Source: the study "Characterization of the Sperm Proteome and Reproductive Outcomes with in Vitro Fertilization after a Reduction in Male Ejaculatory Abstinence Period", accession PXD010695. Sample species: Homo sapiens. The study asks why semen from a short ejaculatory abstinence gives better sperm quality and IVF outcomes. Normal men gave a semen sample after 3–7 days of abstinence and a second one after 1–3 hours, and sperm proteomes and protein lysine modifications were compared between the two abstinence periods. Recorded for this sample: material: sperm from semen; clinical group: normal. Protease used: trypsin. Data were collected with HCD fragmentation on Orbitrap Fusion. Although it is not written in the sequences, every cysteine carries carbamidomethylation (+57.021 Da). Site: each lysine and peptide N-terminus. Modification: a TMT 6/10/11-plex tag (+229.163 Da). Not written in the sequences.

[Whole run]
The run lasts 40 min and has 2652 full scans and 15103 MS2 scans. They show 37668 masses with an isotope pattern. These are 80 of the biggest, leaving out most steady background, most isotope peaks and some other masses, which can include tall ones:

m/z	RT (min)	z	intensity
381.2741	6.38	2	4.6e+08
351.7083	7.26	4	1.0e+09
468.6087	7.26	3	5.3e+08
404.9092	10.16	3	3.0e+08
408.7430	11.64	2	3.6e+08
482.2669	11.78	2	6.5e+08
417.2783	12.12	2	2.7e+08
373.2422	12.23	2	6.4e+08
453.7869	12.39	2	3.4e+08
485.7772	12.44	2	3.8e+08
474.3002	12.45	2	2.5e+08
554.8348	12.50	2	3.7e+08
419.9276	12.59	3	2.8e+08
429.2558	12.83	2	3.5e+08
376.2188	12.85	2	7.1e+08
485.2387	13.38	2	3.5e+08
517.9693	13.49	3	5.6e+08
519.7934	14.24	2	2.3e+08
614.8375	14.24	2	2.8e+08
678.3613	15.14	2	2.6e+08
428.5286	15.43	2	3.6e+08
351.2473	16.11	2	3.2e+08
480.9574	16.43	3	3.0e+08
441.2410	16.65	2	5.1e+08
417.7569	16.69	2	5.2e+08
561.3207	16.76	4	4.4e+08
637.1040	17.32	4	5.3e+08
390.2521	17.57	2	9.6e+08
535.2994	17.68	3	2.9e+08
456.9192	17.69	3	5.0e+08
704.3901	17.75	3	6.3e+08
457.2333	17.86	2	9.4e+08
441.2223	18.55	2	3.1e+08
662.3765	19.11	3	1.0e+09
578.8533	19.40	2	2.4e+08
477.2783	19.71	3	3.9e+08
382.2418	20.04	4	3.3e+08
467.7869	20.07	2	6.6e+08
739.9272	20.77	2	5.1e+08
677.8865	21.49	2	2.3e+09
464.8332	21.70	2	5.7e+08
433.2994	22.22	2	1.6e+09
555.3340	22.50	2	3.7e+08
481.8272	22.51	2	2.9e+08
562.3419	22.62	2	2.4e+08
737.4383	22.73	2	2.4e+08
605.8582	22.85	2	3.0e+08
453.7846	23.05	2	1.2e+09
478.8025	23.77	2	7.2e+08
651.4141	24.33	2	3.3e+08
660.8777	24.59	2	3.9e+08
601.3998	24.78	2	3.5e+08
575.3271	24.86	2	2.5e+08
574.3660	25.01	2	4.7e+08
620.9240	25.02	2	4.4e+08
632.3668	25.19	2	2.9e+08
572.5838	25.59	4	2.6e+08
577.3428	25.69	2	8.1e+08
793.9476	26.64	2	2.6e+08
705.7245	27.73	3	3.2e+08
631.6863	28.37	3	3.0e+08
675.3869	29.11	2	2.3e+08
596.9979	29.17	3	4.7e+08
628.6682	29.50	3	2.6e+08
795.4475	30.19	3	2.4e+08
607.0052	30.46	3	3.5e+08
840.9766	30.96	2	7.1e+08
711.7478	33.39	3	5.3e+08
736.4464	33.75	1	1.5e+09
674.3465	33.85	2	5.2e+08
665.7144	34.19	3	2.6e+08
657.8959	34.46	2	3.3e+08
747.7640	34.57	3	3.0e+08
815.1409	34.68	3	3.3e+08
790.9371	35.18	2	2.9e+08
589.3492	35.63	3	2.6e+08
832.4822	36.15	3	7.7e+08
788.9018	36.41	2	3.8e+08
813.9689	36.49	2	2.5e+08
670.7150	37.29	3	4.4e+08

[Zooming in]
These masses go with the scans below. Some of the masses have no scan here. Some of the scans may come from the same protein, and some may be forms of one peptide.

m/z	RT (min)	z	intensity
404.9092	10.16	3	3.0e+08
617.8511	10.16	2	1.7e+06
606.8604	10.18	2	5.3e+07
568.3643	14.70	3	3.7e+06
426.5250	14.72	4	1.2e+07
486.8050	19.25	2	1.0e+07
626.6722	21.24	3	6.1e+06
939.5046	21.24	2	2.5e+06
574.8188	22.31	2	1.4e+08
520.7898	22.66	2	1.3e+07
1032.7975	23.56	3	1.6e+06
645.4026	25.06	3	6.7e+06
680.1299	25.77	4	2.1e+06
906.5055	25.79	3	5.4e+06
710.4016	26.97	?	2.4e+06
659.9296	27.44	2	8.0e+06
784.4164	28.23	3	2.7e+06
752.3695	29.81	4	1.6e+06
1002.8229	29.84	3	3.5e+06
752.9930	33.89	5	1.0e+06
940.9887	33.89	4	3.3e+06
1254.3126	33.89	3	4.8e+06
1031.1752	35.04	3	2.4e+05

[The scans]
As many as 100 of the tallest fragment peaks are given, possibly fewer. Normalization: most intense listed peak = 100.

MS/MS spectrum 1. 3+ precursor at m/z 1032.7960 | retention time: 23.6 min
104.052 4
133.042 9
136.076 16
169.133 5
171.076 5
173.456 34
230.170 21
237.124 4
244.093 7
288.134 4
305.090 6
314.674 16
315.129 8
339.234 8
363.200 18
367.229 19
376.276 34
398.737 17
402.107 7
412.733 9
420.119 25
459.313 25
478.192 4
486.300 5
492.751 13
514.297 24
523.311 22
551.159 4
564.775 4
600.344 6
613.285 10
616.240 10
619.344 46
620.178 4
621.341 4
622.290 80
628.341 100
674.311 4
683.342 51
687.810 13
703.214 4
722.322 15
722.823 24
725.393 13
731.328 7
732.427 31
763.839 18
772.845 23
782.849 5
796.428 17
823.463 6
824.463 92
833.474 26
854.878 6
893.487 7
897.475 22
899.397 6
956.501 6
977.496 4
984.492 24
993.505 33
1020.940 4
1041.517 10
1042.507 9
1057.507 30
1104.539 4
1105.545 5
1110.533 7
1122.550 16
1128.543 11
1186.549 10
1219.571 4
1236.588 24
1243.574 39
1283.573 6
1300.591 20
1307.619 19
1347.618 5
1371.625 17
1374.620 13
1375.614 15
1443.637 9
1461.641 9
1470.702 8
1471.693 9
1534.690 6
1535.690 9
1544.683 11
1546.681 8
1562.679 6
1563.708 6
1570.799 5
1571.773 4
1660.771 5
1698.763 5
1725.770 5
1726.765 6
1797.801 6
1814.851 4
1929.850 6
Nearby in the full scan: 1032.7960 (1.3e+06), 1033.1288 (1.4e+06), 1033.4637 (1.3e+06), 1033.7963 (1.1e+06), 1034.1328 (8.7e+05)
Candidates, best first: {"HFNPVCGSDMSTYANECTLCM(+15.99)K": 0.99}
Protein: Serine protease inhibitor Kazal-type 2 (SPINK2, P20155)
Labelled peaks: 104.052: M immonium; 133.042: C(cam) immonium; 136.076: Y immonium; 230.170: cleaved tag; 244.093: internal-NE; 305.090: internal-CGS; 314.674: b3^2; 315.129: internal-ANE; 339.234: a1; 363.200: b4^2; 367.229: b1; 376.276: y1; 412.733: b5^2; 420.119: internal-CGSD; 459.313: y2-CH4SO; 478.192: internal-YANE; 486.300: a2; 492.751: b6^2; 514.297: b2; 523.311: y2; 564.775: b8^2; 600.344: a3; 613.285: b9-H2O^2; 616.240: internal-PVCGSD; 619.344: y3-CH4SO; 622.290: b9^2; 628.341: b3; 683.342: y3; 687.810: b10^2; 722.322: b11-H2O^2; 722.823: b11-H2O^2 isotope; 725.393: b4; 731.328: b11^2; 732.427: y4-CH4SO; 772.845: b12-H2O^2; 796.428: y4; 824.463: b5; 833.474: y5-CH4SO; 897.475: y5; 956.501: a6; 984.492: b6; 993.505: y6-CH4SO; 1041.517: b7; 1057.507: y6; 1110.533: b8-H2O; 1122.550: y7-CH4SO; 1128.543: b8; 1186.549: y7; 1236.588: y8-CH4SO; 1243.574: b9; 1283.573: y8-NH3; 1300.591: y8; 1371.625: y9; 1374.620: b10; 1375.614: b10 isotope; 1443.637: b11-H2O; 1461.641: b11; 1534.690: y10; 1535.690: y10 isotope; 1544.683: b12-H2O; 1562.679: b12; 1725.770: b13; 1726.765: b13 isotope

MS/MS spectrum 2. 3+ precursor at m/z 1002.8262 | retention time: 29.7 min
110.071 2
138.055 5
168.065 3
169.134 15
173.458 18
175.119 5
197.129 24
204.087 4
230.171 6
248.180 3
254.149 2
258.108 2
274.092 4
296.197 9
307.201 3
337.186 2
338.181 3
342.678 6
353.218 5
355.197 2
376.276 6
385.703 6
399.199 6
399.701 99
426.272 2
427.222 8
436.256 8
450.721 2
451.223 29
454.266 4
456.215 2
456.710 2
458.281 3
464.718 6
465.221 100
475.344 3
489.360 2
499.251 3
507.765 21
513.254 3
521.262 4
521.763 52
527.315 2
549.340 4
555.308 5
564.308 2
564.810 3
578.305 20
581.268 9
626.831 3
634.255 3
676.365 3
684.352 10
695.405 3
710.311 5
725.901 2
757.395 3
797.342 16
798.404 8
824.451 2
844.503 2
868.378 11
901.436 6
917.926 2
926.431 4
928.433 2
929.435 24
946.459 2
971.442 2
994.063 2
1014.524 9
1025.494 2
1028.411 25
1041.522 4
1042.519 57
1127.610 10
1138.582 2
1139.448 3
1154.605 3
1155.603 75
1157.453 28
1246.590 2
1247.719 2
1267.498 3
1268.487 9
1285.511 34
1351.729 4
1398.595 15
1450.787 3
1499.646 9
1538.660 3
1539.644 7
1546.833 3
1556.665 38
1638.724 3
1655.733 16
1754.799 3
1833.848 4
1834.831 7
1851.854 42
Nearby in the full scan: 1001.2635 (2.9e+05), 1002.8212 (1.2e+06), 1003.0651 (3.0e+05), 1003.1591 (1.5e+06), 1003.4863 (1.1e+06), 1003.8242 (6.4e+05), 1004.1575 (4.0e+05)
Candidates, best first: {"TSHENMLIPVVGTLQECASEENYR": 0.99}
Protein: Outer dynein arm-docking complex subunit 2 (ODAD2, Q5T2S8)
Labelled peaks: 110.071: H immonium; 169.134: internal-PV-CO; 175.119: y1; 197.129: internal-PV; 230.171: cleaved tag; 258.108: internal-QE; 296.197: internal-PVV; 338.181: y2; 342.678: b4^2; 353.218: internal-PVVG; 399.701: b5^2; 454.266: internal-PVVGT; 456.215: b6-H2O^2; 456.710: b6-NH3^2; 465.221: b6^2; 513.254: b7-NH3^2; 521.763: b7^2; 527.315: a3; 555.308: b3; 578.305: b8^2; 581.268: y4; 626.831: b9^2; 634.255: y10-H2O^2; 676.365: b10^2; 684.352: b4; 710.311: y5; 725.901: b11^2; 797.342: y6; 868.378: y7; 901.436: a6; 926.431: y16^2; 929.435: b6; 1014.524: a7; 1025.494: b7-NH3; 1028.411: y8; 1042.519: b7; 1127.610: a8; 1138.582: b8-NH3; 1139.448: y9-H2O; 1155.603: b8; 1157.453: y9; 1267.498: y10-H2O; 1268.487: y10-NH3; 1285.511: y10; 1351.729: b10; 1398.595: y11; 1450.787: b11; 1499.646: y12; 1538.660: y13-H2O; 1539.644: y13-NH3; 1556.665: y13; 1655.733: y14; 1754.799: y15; 1833.848: y16-H2O; 1834.831: y16-NH3; 1851.854: y16

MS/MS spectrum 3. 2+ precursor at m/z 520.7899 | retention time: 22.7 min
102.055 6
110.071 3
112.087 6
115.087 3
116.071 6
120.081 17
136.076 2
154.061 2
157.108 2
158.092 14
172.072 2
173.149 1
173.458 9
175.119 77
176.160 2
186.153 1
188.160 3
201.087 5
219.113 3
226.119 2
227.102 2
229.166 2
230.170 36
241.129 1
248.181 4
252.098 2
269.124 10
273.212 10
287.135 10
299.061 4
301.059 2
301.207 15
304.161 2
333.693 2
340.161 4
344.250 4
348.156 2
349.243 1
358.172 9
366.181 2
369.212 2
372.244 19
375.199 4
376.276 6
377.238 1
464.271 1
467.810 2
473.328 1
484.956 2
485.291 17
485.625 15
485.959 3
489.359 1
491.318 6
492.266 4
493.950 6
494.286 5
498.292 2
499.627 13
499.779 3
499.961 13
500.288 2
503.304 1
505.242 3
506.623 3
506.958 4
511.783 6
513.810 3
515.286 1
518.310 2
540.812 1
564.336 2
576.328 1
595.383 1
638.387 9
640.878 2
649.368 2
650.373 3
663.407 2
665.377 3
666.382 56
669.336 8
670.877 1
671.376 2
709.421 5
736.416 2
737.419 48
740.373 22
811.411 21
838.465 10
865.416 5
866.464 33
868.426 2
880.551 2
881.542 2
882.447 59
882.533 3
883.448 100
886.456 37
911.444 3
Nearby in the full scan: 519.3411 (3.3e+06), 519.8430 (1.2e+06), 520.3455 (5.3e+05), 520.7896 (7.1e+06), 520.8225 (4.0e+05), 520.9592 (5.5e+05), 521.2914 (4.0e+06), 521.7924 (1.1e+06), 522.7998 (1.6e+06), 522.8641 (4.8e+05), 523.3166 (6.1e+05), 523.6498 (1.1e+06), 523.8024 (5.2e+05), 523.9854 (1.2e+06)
Candidates, best first: {"AAFFAER": 0.90}
Protein: Lipopolysaccharide-responsive and beige-like anchor protein (LRBA, P50851)
Labelled peaks: 102.055: E immonium; 112.087: R-NH3 immonium; 120.081: F immonium; 157.108: y1-H2O; 158.092: y1-NH3; 175.119: y1; 201.087: internal-AE; 219.113: internal-AF; 230.170: cleaved tag; 273.212: a1; 287.135: y2-NH3; 301.207: b1; 304.161: y2; 344.250: a2; 348.156: internal-FAE; 358.172: y3-NH3; 366.181: internal-AFF; 372.244: b2; 375.199: y3; 491.318: a3; 505.242: y4-NH3; 511.783: precursor-H2O^2; 638.387: a4; 666.382: b4; 669.336: y5; 709.421: a5; 737.419: b5; 740.373: y6; 838.465: a6; 866.464: b6

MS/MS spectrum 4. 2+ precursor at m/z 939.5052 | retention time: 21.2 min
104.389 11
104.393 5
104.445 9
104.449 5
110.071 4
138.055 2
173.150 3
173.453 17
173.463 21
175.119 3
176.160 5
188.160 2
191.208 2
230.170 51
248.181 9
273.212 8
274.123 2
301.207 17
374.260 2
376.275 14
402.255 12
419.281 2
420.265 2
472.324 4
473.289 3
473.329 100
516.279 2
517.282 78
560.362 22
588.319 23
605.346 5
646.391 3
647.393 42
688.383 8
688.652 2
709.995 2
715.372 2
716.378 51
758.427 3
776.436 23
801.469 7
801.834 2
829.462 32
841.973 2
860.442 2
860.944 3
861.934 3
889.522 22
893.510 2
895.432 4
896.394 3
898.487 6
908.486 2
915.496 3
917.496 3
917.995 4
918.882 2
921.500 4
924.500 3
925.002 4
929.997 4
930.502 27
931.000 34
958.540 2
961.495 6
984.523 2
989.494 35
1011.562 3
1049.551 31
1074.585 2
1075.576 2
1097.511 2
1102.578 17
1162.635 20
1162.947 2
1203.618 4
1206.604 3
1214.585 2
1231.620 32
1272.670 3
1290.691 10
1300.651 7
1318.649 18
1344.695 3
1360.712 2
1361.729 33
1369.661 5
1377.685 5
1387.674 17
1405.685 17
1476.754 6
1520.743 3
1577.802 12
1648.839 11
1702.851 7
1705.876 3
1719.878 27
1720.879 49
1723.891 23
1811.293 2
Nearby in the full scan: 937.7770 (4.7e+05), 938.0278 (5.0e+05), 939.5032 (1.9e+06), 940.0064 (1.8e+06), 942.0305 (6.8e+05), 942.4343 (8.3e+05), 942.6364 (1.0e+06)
Candidates, best first: {"ATDAQLCLESSPK": 0.99}
Protein: Lipopolysaccharide-responsive and beige-like anchor protein (LRBA, P50851) (or a close relative)
Labelled peaks: 230.170: cleaved tag; 273.212: a1; 274.123: internal-LC; 301.207: b1; 374.260: a2; 376.275: y1; 402.255: b2; 473.329: y2; 516.279: y7-H2O^2; 517.282: b3; 560.362: y3; 588.319: b4; 647.393: y4; 688.383: a5; 716.378: b5; 758.427: y5-H2O; 776.436: y5; 801.469: a6; 829.462: b6; 889.522: y6; 930.502: precursor-H2O^2; 931.000: precursor-NH3^2; 961.495: a7; 989.494: b7; 1049.551: y7; 1074.585: a8; 1102.578: b8; 1162.635: y8; 1203.618: a9; 1214.585: b9-NH3; 1231.620: b9; 1290.691: y9; 1300.651: b10-H2O; 1318.649: b10; 1344.695: y10-NH3; 1361.729: y10; 1377.685: a11; 1387.674: b11-H2O; 1405.685: b11; 1476.754: y11; 1577.802: y12

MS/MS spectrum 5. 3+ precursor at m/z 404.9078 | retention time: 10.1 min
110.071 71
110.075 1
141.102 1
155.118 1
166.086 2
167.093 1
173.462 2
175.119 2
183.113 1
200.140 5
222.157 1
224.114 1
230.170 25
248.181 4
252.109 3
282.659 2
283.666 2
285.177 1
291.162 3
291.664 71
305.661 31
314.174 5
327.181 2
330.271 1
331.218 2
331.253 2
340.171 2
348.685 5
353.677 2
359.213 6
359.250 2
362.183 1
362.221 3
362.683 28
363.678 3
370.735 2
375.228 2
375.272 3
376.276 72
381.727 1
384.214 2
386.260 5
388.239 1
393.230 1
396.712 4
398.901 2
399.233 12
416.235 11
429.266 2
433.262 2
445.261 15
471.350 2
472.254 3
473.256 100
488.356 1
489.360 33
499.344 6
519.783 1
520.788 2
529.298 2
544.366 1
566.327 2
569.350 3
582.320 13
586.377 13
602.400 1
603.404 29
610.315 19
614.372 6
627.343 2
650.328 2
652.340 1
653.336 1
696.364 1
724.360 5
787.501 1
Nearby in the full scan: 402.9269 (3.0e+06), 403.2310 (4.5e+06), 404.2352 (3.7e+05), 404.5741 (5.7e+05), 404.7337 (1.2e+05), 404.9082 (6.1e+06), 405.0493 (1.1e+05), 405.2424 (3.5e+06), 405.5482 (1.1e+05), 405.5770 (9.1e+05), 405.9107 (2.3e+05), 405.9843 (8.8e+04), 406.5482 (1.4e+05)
Candidates, best first: {"EGGHNIK": 0.99}
Protein: Serine protease inhibitor Kazal-type 2 (SPINK2, P20155)
Labelled peaks: 110.071: H immonium; 224.114: internal-HN-CO; 230.170: cleaved tag; 252.109: internal-HN; 305.661: b4^2; 331.218: a1; 353.677: b5-H2O^2; 359.213: b1; 359.250: y1-NH3; 362.221: y4-NH3^2; 362.683: b5^2; 370.735: y4^2; 376.276: y1; 388.239: a2; 398.901: precursor-H2O^3; 399.233: precursor-NH3^3; 416.235: b2; 445.261: a3; 471.350: y2-H2O; 473.256: b3; 489.360: y2; 582.320: a4; 586.377: y3-NH3; 603.404: y3; 610.315: b4; 696.364: a5; 724.360: b5

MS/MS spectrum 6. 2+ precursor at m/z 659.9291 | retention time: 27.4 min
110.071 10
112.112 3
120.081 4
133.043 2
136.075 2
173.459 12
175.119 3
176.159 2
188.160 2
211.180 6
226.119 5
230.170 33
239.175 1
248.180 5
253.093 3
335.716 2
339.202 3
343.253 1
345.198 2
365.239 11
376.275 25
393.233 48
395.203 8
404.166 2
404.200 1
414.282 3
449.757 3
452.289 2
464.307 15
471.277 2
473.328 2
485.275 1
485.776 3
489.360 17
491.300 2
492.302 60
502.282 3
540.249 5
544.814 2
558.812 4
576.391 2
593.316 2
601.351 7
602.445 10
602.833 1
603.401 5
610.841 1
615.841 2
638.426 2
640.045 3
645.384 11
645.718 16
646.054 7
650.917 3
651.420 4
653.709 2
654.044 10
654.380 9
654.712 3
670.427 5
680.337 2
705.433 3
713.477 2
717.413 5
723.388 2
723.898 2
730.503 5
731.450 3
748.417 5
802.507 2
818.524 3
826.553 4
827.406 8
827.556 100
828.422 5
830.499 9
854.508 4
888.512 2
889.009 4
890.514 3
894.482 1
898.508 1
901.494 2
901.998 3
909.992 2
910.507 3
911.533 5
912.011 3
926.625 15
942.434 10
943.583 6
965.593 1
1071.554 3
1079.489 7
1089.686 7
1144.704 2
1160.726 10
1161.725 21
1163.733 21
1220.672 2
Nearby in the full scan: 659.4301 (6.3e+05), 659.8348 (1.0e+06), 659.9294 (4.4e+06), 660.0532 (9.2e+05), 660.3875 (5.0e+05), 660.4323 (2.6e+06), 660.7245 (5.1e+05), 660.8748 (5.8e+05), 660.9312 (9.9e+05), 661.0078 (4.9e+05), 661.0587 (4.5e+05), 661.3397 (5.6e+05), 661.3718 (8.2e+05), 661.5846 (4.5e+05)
Candidates, best first: {"YVPQLLK": 0.99}
Protein: Ecto-ADP-ribosyltransferase 3 (ART3, Q13508)
Labelled peaks: 136.075: Y immonium; 226.119: internal-PQ; 230.170: cleaved tag; 339.202: internal-PQL; 365.239: a1; 376.275: y1; 393.233: b1; 414.282: y5^2; 452.289: internal-PQLL; 464.307: a2; 489.360: y2; 492.302: b2; 602.445: y3; 651.420: precursor-NH3^2; 713.477: y4-NH3; 717.413: b4; 730.503: y4; 802.507: a5; 827.556: y5; 830.499: b5; 926.625: y6; 943.583: b6
Further peaks fit a co-eluting peptide: SQGVFCCGPSPLTAIR, charge 3, m/z 660.34; its peaks: 175.119: y1; 502.282: b3; 601.351: b4; 670.427: y6; 748.417: b5; 854.508: y8; 911.533: y9

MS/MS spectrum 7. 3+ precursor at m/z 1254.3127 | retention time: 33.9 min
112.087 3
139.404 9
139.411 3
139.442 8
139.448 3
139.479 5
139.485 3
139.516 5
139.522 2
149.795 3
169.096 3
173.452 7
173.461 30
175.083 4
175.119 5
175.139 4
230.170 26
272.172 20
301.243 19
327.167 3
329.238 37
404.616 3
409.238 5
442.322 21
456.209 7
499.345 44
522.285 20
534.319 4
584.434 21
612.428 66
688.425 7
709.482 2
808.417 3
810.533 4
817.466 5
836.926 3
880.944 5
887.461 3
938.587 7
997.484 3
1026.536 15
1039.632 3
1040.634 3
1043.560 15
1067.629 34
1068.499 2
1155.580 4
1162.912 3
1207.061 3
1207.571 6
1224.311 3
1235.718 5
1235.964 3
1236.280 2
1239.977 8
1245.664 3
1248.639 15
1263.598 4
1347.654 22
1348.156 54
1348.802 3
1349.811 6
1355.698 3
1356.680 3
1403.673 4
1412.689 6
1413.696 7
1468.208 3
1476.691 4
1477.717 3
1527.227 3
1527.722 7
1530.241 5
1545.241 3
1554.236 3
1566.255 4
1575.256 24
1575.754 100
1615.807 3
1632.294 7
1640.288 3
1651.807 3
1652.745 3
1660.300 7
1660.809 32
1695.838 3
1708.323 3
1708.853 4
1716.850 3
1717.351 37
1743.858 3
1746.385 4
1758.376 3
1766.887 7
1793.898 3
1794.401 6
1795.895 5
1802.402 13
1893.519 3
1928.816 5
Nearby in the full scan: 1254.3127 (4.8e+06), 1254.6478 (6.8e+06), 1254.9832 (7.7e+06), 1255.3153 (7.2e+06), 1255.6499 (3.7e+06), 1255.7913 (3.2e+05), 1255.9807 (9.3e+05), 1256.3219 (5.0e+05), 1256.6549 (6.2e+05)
Candidates, best first: {"VLGLPTQEPALGTTCYASGWGSIEPEEFLRPR": 0.99}
Protein: Kallikrein-2 (KLK2, P20151)
Labelled peaks: 112.087: R-NH3 immonium; 169.096: internal-PA; 175.119: y1; 230.170: cleaved tag; 272.172: y2; 301.243: a1; 327.167: internal-PTQ; 329.238: b1; 409.238: y6^2; 442.322: b2; 456.209: internal-PTQE; 499.345: b3; 522.285: y8^2; 584.434: a4; 612.428: b4; 688.425: y5; 709.482: b5; 808.417: y13^2; 810.533: b6; 817.466: y6; 836.926: y14^2; 938.587: b7; 997.484: y17^2; 1026.536: y8-NH3; 1039.632: a8; 1040.634: a8 isotope; 1043.560: y8; 1067.629: b8; 1068.499: y18-H2O^2; 1155.580: y9-NH3; 1207.061: y21^2; 1207.571: y21^2 isotope; 1235.718: b10; 1248.639: precursor-NH3^3; 1263.598: y22^2; 1347.654: y24^2; 1348.156: y24^2 isotope; 1348.802: b11; 1355.698: y11-NH3; 1403.673: y25-NH3^2; 1566.255: y28-H2O^2; 1575.256: y28^2; 1615.807: y13; 1651.807: y30-NH3^2; 1660.300: y30^2; 1708.323: y31-NH3^2; 1716.850: y31^2; 1793.898: b31^2; 1794.401: b31^2 isotope

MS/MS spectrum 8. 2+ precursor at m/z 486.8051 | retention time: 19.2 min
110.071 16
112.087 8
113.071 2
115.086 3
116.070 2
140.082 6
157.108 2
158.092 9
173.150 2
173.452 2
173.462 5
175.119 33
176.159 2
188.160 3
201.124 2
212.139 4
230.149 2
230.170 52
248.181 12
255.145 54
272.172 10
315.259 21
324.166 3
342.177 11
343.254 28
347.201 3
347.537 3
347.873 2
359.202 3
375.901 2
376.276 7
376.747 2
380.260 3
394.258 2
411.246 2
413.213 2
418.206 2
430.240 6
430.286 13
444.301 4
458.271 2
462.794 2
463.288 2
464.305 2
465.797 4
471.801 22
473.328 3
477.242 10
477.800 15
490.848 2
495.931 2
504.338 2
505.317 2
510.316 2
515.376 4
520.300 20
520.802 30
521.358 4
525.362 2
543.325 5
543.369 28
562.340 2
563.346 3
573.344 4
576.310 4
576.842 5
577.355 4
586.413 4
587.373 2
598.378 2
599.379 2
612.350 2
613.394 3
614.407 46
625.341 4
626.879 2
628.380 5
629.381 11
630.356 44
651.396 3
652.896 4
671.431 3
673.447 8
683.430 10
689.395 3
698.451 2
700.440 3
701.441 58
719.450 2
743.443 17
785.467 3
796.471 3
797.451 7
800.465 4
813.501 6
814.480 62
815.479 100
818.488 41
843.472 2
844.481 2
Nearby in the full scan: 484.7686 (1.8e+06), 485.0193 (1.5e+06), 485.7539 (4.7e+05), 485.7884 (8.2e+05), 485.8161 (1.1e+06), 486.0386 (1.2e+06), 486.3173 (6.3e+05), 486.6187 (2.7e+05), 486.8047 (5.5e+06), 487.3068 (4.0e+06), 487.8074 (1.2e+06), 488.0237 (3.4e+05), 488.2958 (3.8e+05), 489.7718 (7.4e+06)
Candidates, best first: {"ISLASPR": 0.98}
Protein: Lipopolysaccharide-responsive and beige-like anchor protein (LRBA, P50851) (or a close relative)
Labelled peaks: 112.087: R-NH3 immonium; 157.108: y1-H2O; 158.092: y1-NH3; 175.119: y1; 201.124: internal-SL; 230.170: cleaved tag; 255.145: y2-NH3; 272.172: y2; 315.259: a1; 342.177: y3-NH3; 343.254: b1; 359.202: y3; 413.213: y4-NH3; 430.240: y4; 430.286: b2; 477.800: precursor-H2O^2; 515.376: a3; 525.362: b3-H2O; 543.325: y5; 543.369: b3; 586.413: a4; 612.350: y6-H2O; 614.407: b4; 630.356: y6; 673.447: a5; 683.430: b5-H2O; 701.441: b5
Further peaks fit a co-eluting peptide: TLEQMDVVHR, charge 3, m/z 486.26; its peaks: 411.246: y3; 444.301: b2; 510.316: y4; 573.344: b3; 625.341: y5

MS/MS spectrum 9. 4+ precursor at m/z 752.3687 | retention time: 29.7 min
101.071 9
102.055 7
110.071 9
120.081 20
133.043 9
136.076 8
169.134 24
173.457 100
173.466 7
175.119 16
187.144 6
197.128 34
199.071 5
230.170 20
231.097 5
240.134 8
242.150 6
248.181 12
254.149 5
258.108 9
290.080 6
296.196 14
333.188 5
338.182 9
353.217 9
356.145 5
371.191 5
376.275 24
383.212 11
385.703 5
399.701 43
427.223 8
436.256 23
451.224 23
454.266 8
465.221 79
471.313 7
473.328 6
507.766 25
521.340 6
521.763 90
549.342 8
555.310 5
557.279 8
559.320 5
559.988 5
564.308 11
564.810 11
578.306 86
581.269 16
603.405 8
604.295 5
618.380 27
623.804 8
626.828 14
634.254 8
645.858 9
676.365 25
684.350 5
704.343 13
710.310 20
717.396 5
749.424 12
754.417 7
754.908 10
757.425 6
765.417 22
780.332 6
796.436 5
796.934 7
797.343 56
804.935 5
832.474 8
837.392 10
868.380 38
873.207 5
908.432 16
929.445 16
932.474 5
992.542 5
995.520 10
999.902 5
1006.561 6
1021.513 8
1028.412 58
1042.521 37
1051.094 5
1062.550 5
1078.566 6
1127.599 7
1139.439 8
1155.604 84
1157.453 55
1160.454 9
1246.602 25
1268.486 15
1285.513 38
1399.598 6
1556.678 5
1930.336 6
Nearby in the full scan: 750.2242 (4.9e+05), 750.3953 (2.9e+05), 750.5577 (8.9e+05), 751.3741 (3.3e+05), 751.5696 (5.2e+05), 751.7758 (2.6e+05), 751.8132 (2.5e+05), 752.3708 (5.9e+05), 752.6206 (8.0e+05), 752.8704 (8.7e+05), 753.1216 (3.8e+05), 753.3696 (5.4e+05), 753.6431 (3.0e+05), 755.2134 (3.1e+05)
Same neutral mass as scan 2, in a different charge state and at about the same time. Shared peaks include scan 2's y4, y5, y6, y7, y8, y9, y10 and y13.
Candidates, best first: {"TSHENMLIPVVGTLQECASEENYR": 0.99}
Protein: Outer dynein arm-docking complex subunit 2 (ODAD2, Q5T2S8)
Labelled peaks: 101.071: Q immonium; 102.055: E immonium; 110.071: H immonium; 133.043: C(cam) immonium; 136.076: Y immonium; 169.134: internal-PV-CO; 175.119: y1; 197.128: internal-PV; 230.170: cleaved tag; 242.150: internal-LQ; 258.108: internal-QE; 290.080: internal-EC; 296.196: internal-PVV; 338.182: y2; 353.217: internal-PVVG; 371.191: internal-LQE; 399.701: b5^2; 454.266: internal-PVVGT; 465.221: b6^2; 521.763: b7^2; 555.310: b3; 578.306: b8^2; 581.269: y4; 626.828: b9^2; 634.254: y10-H2O^2; 676.365: b10^2; 684.350: b4; 710.310: y5; 754.417: b12^2; 797.343: y6; 804.935: b13^2; 868.380: y7; 1028.412: y8; 1042.521: b7; 1139.439: y9-H2O; 1155.604: b8; 1157.453: y9; 1268.486: y10-NH3; 1285.513: y10; 1556.678: y13

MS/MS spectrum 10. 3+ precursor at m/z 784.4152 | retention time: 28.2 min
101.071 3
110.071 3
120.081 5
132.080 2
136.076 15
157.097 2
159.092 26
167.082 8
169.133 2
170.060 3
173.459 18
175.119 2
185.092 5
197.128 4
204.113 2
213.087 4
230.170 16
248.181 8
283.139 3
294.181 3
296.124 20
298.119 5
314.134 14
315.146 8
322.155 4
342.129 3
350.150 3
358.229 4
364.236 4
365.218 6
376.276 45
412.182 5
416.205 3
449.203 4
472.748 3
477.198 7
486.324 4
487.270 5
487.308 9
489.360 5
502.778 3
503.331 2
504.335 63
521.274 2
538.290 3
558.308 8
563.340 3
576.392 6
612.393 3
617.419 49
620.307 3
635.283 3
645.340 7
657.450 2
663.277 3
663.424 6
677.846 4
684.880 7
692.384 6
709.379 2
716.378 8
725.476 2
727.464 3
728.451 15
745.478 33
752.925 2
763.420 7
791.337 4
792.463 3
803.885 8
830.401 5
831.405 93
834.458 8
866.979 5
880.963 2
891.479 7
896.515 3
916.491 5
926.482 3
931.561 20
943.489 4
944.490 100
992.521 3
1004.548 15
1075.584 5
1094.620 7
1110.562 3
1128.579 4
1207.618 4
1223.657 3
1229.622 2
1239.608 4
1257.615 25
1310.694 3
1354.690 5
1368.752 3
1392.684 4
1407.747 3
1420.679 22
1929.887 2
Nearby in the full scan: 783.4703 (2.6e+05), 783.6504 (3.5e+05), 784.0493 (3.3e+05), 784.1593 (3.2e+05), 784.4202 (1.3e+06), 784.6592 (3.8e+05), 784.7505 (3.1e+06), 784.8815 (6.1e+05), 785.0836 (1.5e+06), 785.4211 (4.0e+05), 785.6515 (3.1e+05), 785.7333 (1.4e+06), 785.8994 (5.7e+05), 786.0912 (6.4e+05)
Candidates, best first: {"QEASADLPSEYWQIQK": 0.99}
Protein: Outer dynein arm-docking complex subunit 2 (ODAD2, Q5T2S8)
Labelled peaks: 101.071: Q immonium; 136.076: Y immonium; 157.097: internal-PS-CO; 159.092: W immonium; 167.082: internal-PS-H2O; 185.092: internal-PS; 230.170: cleaved tag; 296.124: internal-PSE-H2O; 314.134: internal-PSE; 315.146: internal-WQ; 322.155: internal-YW-CO; 350.150: internal-YW; 358.229: b1; 376.276: y1; 477.198: internal-PSEY; 486.324: y2-H2O; 487.270: b2; 487.308: y2-NH3; 504.335: y2; 558.308: b3; 617.419: y3; 645.340: b4; 663.277: internal-PSEYW; 716.378: b5; 727.464: y4-H2O; 728.451: y4-NH3; 745.478: y4; 791.337: internal-PSEYWQ; 831.405: b6; 916.491: a7; 926.482: b7-H2O; 931.561: y5; 944.490: b7; 1094.620: y6; 1110.562: b9-H2O; 1128.579: b9; 1223.657: y7; 1229.622: a10; 1239.608: b10-H2O; 1257.615: b10; 1310.694: y8; 1392.684: a11; 1407.747: y9; 1420.679: b11

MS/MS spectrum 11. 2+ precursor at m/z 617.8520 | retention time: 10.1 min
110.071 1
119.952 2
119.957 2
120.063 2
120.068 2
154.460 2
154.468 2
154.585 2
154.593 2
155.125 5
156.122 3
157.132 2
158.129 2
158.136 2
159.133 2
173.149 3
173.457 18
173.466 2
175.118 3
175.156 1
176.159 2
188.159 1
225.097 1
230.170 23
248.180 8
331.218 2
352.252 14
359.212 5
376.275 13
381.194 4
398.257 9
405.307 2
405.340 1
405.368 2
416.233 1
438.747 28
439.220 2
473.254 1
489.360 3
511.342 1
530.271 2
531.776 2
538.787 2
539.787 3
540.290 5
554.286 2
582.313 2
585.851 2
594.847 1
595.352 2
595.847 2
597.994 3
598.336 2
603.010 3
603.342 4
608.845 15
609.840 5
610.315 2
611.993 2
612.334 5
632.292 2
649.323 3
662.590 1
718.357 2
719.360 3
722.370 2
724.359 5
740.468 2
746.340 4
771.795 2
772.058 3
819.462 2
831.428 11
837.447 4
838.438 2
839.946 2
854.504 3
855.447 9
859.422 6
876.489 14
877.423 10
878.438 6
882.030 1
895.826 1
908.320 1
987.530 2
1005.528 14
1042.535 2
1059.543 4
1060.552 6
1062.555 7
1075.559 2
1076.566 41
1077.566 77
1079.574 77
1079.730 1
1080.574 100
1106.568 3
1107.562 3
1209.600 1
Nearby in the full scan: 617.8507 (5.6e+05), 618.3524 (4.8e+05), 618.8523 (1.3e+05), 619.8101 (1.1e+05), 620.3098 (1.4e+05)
Candidates, best first: unassigned

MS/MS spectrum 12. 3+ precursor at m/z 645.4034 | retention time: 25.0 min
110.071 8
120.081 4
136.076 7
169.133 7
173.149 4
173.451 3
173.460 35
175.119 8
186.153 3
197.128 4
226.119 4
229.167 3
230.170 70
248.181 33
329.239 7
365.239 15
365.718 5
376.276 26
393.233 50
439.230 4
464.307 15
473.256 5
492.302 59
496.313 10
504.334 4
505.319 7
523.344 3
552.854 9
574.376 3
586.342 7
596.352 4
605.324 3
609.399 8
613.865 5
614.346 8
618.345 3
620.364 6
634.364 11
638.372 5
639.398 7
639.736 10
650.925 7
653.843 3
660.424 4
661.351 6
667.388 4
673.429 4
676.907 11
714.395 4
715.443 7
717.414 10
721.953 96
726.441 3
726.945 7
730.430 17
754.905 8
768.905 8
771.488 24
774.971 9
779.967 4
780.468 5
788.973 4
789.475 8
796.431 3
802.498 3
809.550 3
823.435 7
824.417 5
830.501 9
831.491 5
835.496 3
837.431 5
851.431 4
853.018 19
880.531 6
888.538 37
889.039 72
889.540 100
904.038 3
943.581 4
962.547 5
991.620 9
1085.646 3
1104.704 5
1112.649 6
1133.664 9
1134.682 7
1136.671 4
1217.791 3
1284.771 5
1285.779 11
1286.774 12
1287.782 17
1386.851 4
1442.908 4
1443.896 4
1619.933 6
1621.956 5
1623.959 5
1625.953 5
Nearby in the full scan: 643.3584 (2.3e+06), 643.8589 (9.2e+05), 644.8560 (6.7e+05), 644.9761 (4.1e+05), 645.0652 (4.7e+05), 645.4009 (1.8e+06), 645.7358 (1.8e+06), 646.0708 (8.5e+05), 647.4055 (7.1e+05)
Compared with scan 6, the neutral mass is about 615.34 Da heavier. Recurring here: that scan's b1, b2, b4, b5, b6 and y1. Moved by the same mass, divided by the ion's charge: that scan's y2 to 1104.704 (y5 here), y3 to 1217.791 (y6 here), y5 to 1442.908 (y8 here), y5^2 to 721.953 (y8^2 here).
Candidates, best first: {"YVPQLLKEEK": 0.99}
Protein: Ecto-ADP-ribosyltransferase 3 (ART3, Q13508)
Labelled peaks: 136.076: Y immonium; 230.170: cleaved tag; 365.239: a1; 376.276: y1; 393.233: b1; 464.307: a2; 492.302: b2; 496.313: y4^2; 505.319: y2; 552.854: y5^2; 609.399: y6^2; 634.364: y3; 639.398: precursor-H2O^3; 639.736: precursor-H2O^3 isotope; 650.925: b7^2; 673.429: y7^2; 715.443: b8^2; 717.414: b4; 721.953: y8^2; 771.488: y9^2; 779.967: b9^2; 780.468: b9^2 isotope; 802.498: a5; 809.550: internal-PQLLK; 830.501: b5; 943.581: b6; 991.620: y4; 1104.704: y5; 1217.791: y6; 1442.908: y8

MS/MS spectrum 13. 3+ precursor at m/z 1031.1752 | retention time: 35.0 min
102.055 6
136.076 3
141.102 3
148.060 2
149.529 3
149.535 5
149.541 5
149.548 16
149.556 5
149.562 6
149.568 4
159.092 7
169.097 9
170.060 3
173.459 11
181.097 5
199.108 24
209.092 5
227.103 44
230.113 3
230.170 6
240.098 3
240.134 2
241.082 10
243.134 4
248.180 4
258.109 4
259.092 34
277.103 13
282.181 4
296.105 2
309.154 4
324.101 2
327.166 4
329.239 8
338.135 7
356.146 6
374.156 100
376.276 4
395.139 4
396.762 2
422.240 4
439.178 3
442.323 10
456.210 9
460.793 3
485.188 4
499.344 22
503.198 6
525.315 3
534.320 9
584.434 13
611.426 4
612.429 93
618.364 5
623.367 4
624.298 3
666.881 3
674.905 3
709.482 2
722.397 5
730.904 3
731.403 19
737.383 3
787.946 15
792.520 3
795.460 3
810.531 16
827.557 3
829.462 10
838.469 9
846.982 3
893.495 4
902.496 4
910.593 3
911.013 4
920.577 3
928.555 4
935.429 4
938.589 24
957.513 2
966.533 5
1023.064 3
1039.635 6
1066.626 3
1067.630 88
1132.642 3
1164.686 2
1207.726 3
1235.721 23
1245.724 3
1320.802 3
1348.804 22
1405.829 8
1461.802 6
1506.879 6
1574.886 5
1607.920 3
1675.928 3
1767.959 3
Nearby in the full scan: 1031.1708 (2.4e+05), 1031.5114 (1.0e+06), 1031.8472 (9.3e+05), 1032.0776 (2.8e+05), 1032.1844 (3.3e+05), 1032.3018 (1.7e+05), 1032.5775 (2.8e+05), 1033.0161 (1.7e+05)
Against scan 7, the neutral mass is about 669.41 Da lighter. Shared peaks include that scan's b3, b4, b5, b6, b7, b8, b10 and b11. Shifted by that mass: that scan's y8 to 374.156 (y3 here).
Candidates, best first: {"VLGLPTQEPALGTTCYASGWGSIEPEE": 0.99}
Protein: Kallikrein-2 (KLK2, P20151)
Labelled peaks: 102.055: E immonium; 136.076: Y immonium; 141.102: internal-PA-CO; 148.060: y1; 159.092: W immonium; 169.097: internal-PA; 181.097: internal-PT-H2O; 199.108: internal-PT; 209.092: internal-EP-H2O; 227.103: internal-EP; 230.113: internal-TQ; 230.170: cleaved tag; 240.098: internal-QE-H2O; 243.134: internal-IE; 258.109: internal-QE; 259.092: y2-H2O; 277.103: y2; 282.181: internal-PAL; 296.105: internal-CY-CO; 309.154: internal-PTQ-H2O; 324.101: internal-CY; 327.166: internal-PTQ; 329.239: b1; 356.146: y3-H2O; 374.156: y3; 395.139: internal-CYA; 442.323: b2; 456.210: internal-PTQE; 485.188: y4-H2O; 499.344: b3; 503.198: y4; 584.434: a4; 612.429: b4; 624.298: internal-PTQEPA; 709.482: b5; 792.520: b6-H2O; 810.531: b6; 910.593: a7; 920.577: b7-H2O; 938.589: b7; 1039.635: a8; 1067.630: b8; 1164.686: b9; 1207.726: a10; 1235.721: b10; 1320.802: a11; 1348.804: b11; 1405.829: b12; 1506.879: b13; 1607.920: b14; 1767.959: b15

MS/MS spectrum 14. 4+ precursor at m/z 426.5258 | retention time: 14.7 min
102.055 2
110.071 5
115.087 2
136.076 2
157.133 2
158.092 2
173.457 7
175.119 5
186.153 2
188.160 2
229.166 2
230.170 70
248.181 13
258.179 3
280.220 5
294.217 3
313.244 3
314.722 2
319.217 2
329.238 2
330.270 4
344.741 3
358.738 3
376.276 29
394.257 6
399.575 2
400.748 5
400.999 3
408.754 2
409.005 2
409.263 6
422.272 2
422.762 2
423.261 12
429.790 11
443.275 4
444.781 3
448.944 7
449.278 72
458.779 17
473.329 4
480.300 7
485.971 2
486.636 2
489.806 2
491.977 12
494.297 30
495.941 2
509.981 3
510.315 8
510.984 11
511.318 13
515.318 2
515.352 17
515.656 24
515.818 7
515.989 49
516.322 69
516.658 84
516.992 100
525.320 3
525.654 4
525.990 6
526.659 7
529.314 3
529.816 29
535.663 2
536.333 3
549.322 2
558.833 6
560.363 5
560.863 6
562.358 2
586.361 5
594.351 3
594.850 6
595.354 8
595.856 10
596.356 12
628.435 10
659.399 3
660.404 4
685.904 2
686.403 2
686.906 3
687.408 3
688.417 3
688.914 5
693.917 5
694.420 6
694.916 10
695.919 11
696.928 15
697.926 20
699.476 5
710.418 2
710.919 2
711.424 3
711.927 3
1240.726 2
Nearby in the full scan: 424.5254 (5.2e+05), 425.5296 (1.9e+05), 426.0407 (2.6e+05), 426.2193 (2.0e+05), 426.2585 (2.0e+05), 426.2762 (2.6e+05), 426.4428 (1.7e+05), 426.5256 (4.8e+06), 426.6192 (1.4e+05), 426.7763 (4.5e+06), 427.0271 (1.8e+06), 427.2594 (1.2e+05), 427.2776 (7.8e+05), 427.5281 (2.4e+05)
Candidates, best first: {"KEEAAALRK": 0.99}
Protein: Outer dynein arm-docking complex subunit 2 (ODAD2, Q5T2S8)
Labelled peaks: 102.055: E immonium; 230.170: cleaved tag; 258.179: y2-NH3^2; 294.217: b1^2; 314.722: y3-NH3^2; 358.738: b2^2; 376.276: y1; 422.272: precursor-NH3^4; 423.261: b3^2; 429.790: y6^2; 443.275: b8^3; 458.779: b4^2; 494.297: b5^2; 515.352: y2-NH3; 529.816: b6^2; 558.833: y8^2; 586.361: b7^2; 628.435: y3-NH3; 699.476: y4-NH3

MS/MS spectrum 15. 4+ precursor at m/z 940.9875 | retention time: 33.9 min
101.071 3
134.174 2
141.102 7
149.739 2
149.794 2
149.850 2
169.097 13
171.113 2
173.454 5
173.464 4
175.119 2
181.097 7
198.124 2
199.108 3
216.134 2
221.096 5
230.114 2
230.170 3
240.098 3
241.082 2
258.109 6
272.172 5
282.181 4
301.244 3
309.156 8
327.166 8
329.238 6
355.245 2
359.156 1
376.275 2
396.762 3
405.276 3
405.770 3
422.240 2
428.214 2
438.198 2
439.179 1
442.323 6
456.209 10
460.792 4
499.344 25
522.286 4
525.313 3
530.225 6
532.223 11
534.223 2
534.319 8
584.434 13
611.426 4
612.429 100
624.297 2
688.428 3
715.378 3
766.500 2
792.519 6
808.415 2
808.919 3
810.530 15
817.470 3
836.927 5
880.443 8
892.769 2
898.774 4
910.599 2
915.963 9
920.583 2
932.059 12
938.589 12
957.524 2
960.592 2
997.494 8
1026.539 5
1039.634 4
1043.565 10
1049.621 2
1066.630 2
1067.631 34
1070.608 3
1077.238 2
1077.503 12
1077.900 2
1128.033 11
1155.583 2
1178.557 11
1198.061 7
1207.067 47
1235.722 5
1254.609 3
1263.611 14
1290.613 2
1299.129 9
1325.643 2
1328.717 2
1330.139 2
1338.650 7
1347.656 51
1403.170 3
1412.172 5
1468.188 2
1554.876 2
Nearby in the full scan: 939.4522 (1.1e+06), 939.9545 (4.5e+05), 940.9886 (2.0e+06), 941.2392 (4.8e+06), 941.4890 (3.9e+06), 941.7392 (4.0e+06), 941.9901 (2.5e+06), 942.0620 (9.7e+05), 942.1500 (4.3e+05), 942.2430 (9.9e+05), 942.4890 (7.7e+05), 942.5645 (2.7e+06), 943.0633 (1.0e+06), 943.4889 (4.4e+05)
Same neutral mass as scan 7, at another charge and at about the same time. Recurring here: that scan's y8, y8^2, y13^2, y14^2, y17^2, y21^2, y22^2 and y24^2.
Candidates, best first: {"VLGLPTQEPALGTTCYASGWGSIEPEEFLRPR": 0.99}
Protein: Kallikrein-2 (KLK2, P20151)
Labelled peaks: 101.071: Q immonium; 141.102: internal-PA-CO; 169.097: internal-PA; 171.113: internal-LG; 175.119: y1; 181.097: internal-PT-H2O; 199.108: internal-PT; 230.114: internal-TQ; 230.170: cleaved tag; 240.098: internal-QE-H2O; 258.109: internal-QE; 272.172: y2; 282.181: internal-PAL; 301.244: a1; 309.156: internal-PTQ-H2O; 327.166: internal-PTQ; 329.238: b1; 359.156: internal-TQE; 442.323: b2; 456.209: internal-PTQE; 499.344: b3; 522.286: y8^2; 584.434: a4; 612.429: b4; 624.297: internal-PTQEPA; 688.428: y5; 715.378: y12^2; 792.519: b6-H2O; 808.415: y13^2; 808.919: y13^2 isotope; 810.530: b6; 817.470: y6; 836.927: y14^2; 880.443: y15^2; 898.774: y24^3; 910.599: a7; 915.963: y16^2; 920.583: b7-H2O; 938.589: b7; 997.494: y17^2; 1026.539: y8-NH3; 1039.634: a8; 1043.565: y8; 1049.621: b8-H2O; 1067.631: b8; 1077.503: y18^2; 1128.033: y19^2; 1155.583: y9-NH3; 1178.557: y20^2; 1198.061: y21-H2O^2; 1207.067: y21^2; 1235.722: b10; 1254.609: y22-H2O^2; 1263.611: y22^2; 1290.613: y23-NH3^2; 1299.129: y23^2; 1338.650: y24-H2O^2; 1347.656: y24^2; 1403.170: y25-H2O^2; 1412.172: y25^2

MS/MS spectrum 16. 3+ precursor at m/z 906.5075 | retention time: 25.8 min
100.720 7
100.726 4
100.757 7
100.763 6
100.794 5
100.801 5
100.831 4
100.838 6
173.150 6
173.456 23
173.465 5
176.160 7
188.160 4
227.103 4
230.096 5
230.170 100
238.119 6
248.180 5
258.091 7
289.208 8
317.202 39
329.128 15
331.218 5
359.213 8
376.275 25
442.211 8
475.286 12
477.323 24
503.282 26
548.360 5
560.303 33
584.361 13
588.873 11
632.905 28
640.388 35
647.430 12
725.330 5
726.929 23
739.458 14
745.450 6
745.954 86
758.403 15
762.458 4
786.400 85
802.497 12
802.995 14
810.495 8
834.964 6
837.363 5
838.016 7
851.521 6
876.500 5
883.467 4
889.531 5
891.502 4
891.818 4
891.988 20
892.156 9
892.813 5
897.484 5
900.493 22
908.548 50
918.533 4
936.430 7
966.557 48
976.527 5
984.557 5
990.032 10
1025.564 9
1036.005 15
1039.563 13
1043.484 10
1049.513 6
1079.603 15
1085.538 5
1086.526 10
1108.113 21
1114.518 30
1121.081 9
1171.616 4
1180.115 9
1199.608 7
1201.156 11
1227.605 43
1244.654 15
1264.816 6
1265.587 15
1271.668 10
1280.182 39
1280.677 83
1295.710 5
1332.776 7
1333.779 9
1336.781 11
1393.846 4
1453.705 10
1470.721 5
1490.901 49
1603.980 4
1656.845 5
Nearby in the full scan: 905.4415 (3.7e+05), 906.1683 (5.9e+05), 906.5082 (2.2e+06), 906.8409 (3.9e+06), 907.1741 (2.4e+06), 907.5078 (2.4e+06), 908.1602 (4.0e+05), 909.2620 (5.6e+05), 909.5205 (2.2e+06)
Candidates, best first: {"SWGPEPCALPEKPAVYTK": 0.99}
Protein: Kallikrein-2 (KLK2, P20151)
Labelled peaks: 227.103: internal-PE; 230.096: internal-PC-CO; 230.170: cleaved tag; 258.091: internal-PC; 289.208: a1; 317.202: b1; 329.128: internal-PCA; 376.275: y1; 442.211: internal-PCAL; 475.286: a2; 477.323: y2; 503.282: b2; 560.303: b3; 584.361: internal-PEK; 632.905: y7^2; 640.388: y3; 739.458: y4; 745.954: y9^2; 758.403: a5; 786.400: b5; 802.497: y10^2; 802.995: y10^2 isotope; 810.495: y5; 838.016: y11^2; 851.521: internal-PEKPAV; 889.531: y6-H2O; 900.493: precursor-H2O^3; 966.557: y13^2; 990.032: b14^2; 1039.563: b15^2; 1043.484: b7; 1079.603: y15^2; 1086.526: a8; 1108.113: y16^2; 1114.518: b8; 1171.616: b17^2; 1199.608: a9; 1201.156: y17^2; 1227.605: b9; 1264.816: y7; 1393.846: y8; 1453.705: b11; 1490.901: y9; 1603.980: y10

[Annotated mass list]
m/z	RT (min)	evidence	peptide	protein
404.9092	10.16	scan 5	EGGHNIK	SPINK2
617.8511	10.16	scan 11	no label	-
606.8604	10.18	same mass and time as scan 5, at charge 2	EGGHNIK	SPINK2
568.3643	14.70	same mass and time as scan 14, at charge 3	KEEAAALRK	ODAD2
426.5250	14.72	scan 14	KEEAAALRK	ODAD2
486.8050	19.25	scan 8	ISLASPR	LRBA (or a close relative)
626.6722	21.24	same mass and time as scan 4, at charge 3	ATDAQLCLESSPK	LRBA (or a close relative)
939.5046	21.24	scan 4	ATDAQLCLESSPK	LRBA (or a close relative)
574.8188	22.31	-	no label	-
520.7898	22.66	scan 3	AAFFAER	LRBA
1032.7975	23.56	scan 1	HFNPVCGSDMSTYANECTLCM(+15.99)K	SPINK2
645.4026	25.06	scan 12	YVPQLLKEEK	ART3
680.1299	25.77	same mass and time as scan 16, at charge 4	SWGPEPCALPEKPAVYTK	KLK2
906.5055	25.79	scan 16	SWGPEPCALPEKPAVYTK	KLK2
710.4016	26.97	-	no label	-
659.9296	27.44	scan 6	YVPQLLK	ART3
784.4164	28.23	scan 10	QEASADLPSEYWQIQK	ODAD2
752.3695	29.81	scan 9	TSHENMLIPVVGTLQECASEENYR	ODAD2
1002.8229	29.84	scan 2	TSHENMLIPVVGTLQECASEENYR	ODAD2
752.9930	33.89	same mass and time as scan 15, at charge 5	VLGLPTQEPALGTTCYASGWGSIEPEEFLRPR	KLK2
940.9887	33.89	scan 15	VLGLPTQEPALGTTCYASGWGSIEPEEFLRPR	KLK2
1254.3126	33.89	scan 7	VLGLPTQEPALGTTCYASGWGSIEPEEFLRPR	KLK2
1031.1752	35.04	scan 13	VLGLPTQEPALGTTCYASGWGSIEPEE	KLK2

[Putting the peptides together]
- Scans 1 and 5: 2 peptides of Serine protease inhibitor Kazal-type 2 (SPINK2, P20155). These scans cover residues 47-68 and 71-77 of its 84 residues.
- Scans 2, 9, 10 and 14: 3 peptides of Outer dynein arm-docking complex subunit 2 (ODAD2, Q5T2S8). These scans cover residues 333-341, 441-456 and 643-666 of its 1044 residues.
- Scans 3, 4 and 8: 3 peptides of Lipopolysaccharide-responsive and beige-like anchor protein (LRBA, P50851). These scans cover residues 425-437, 2197-2203 and 2281-2287 of its 2863 residues. 2 of the peptides could also come from a close relative.
- Scans 6 and 12: 2 peptides of Ecto-ADP-ribosyltransferase 3 (ART3, Q13508). These scans cover residues 51-60 of its 389 residues.
- Scans 7, 13, 15 and 16: 3 peptides of Kallikrein-2 (KLK2, P20151). These scans cover residues 138-169 and 228-245 of its 261 residues.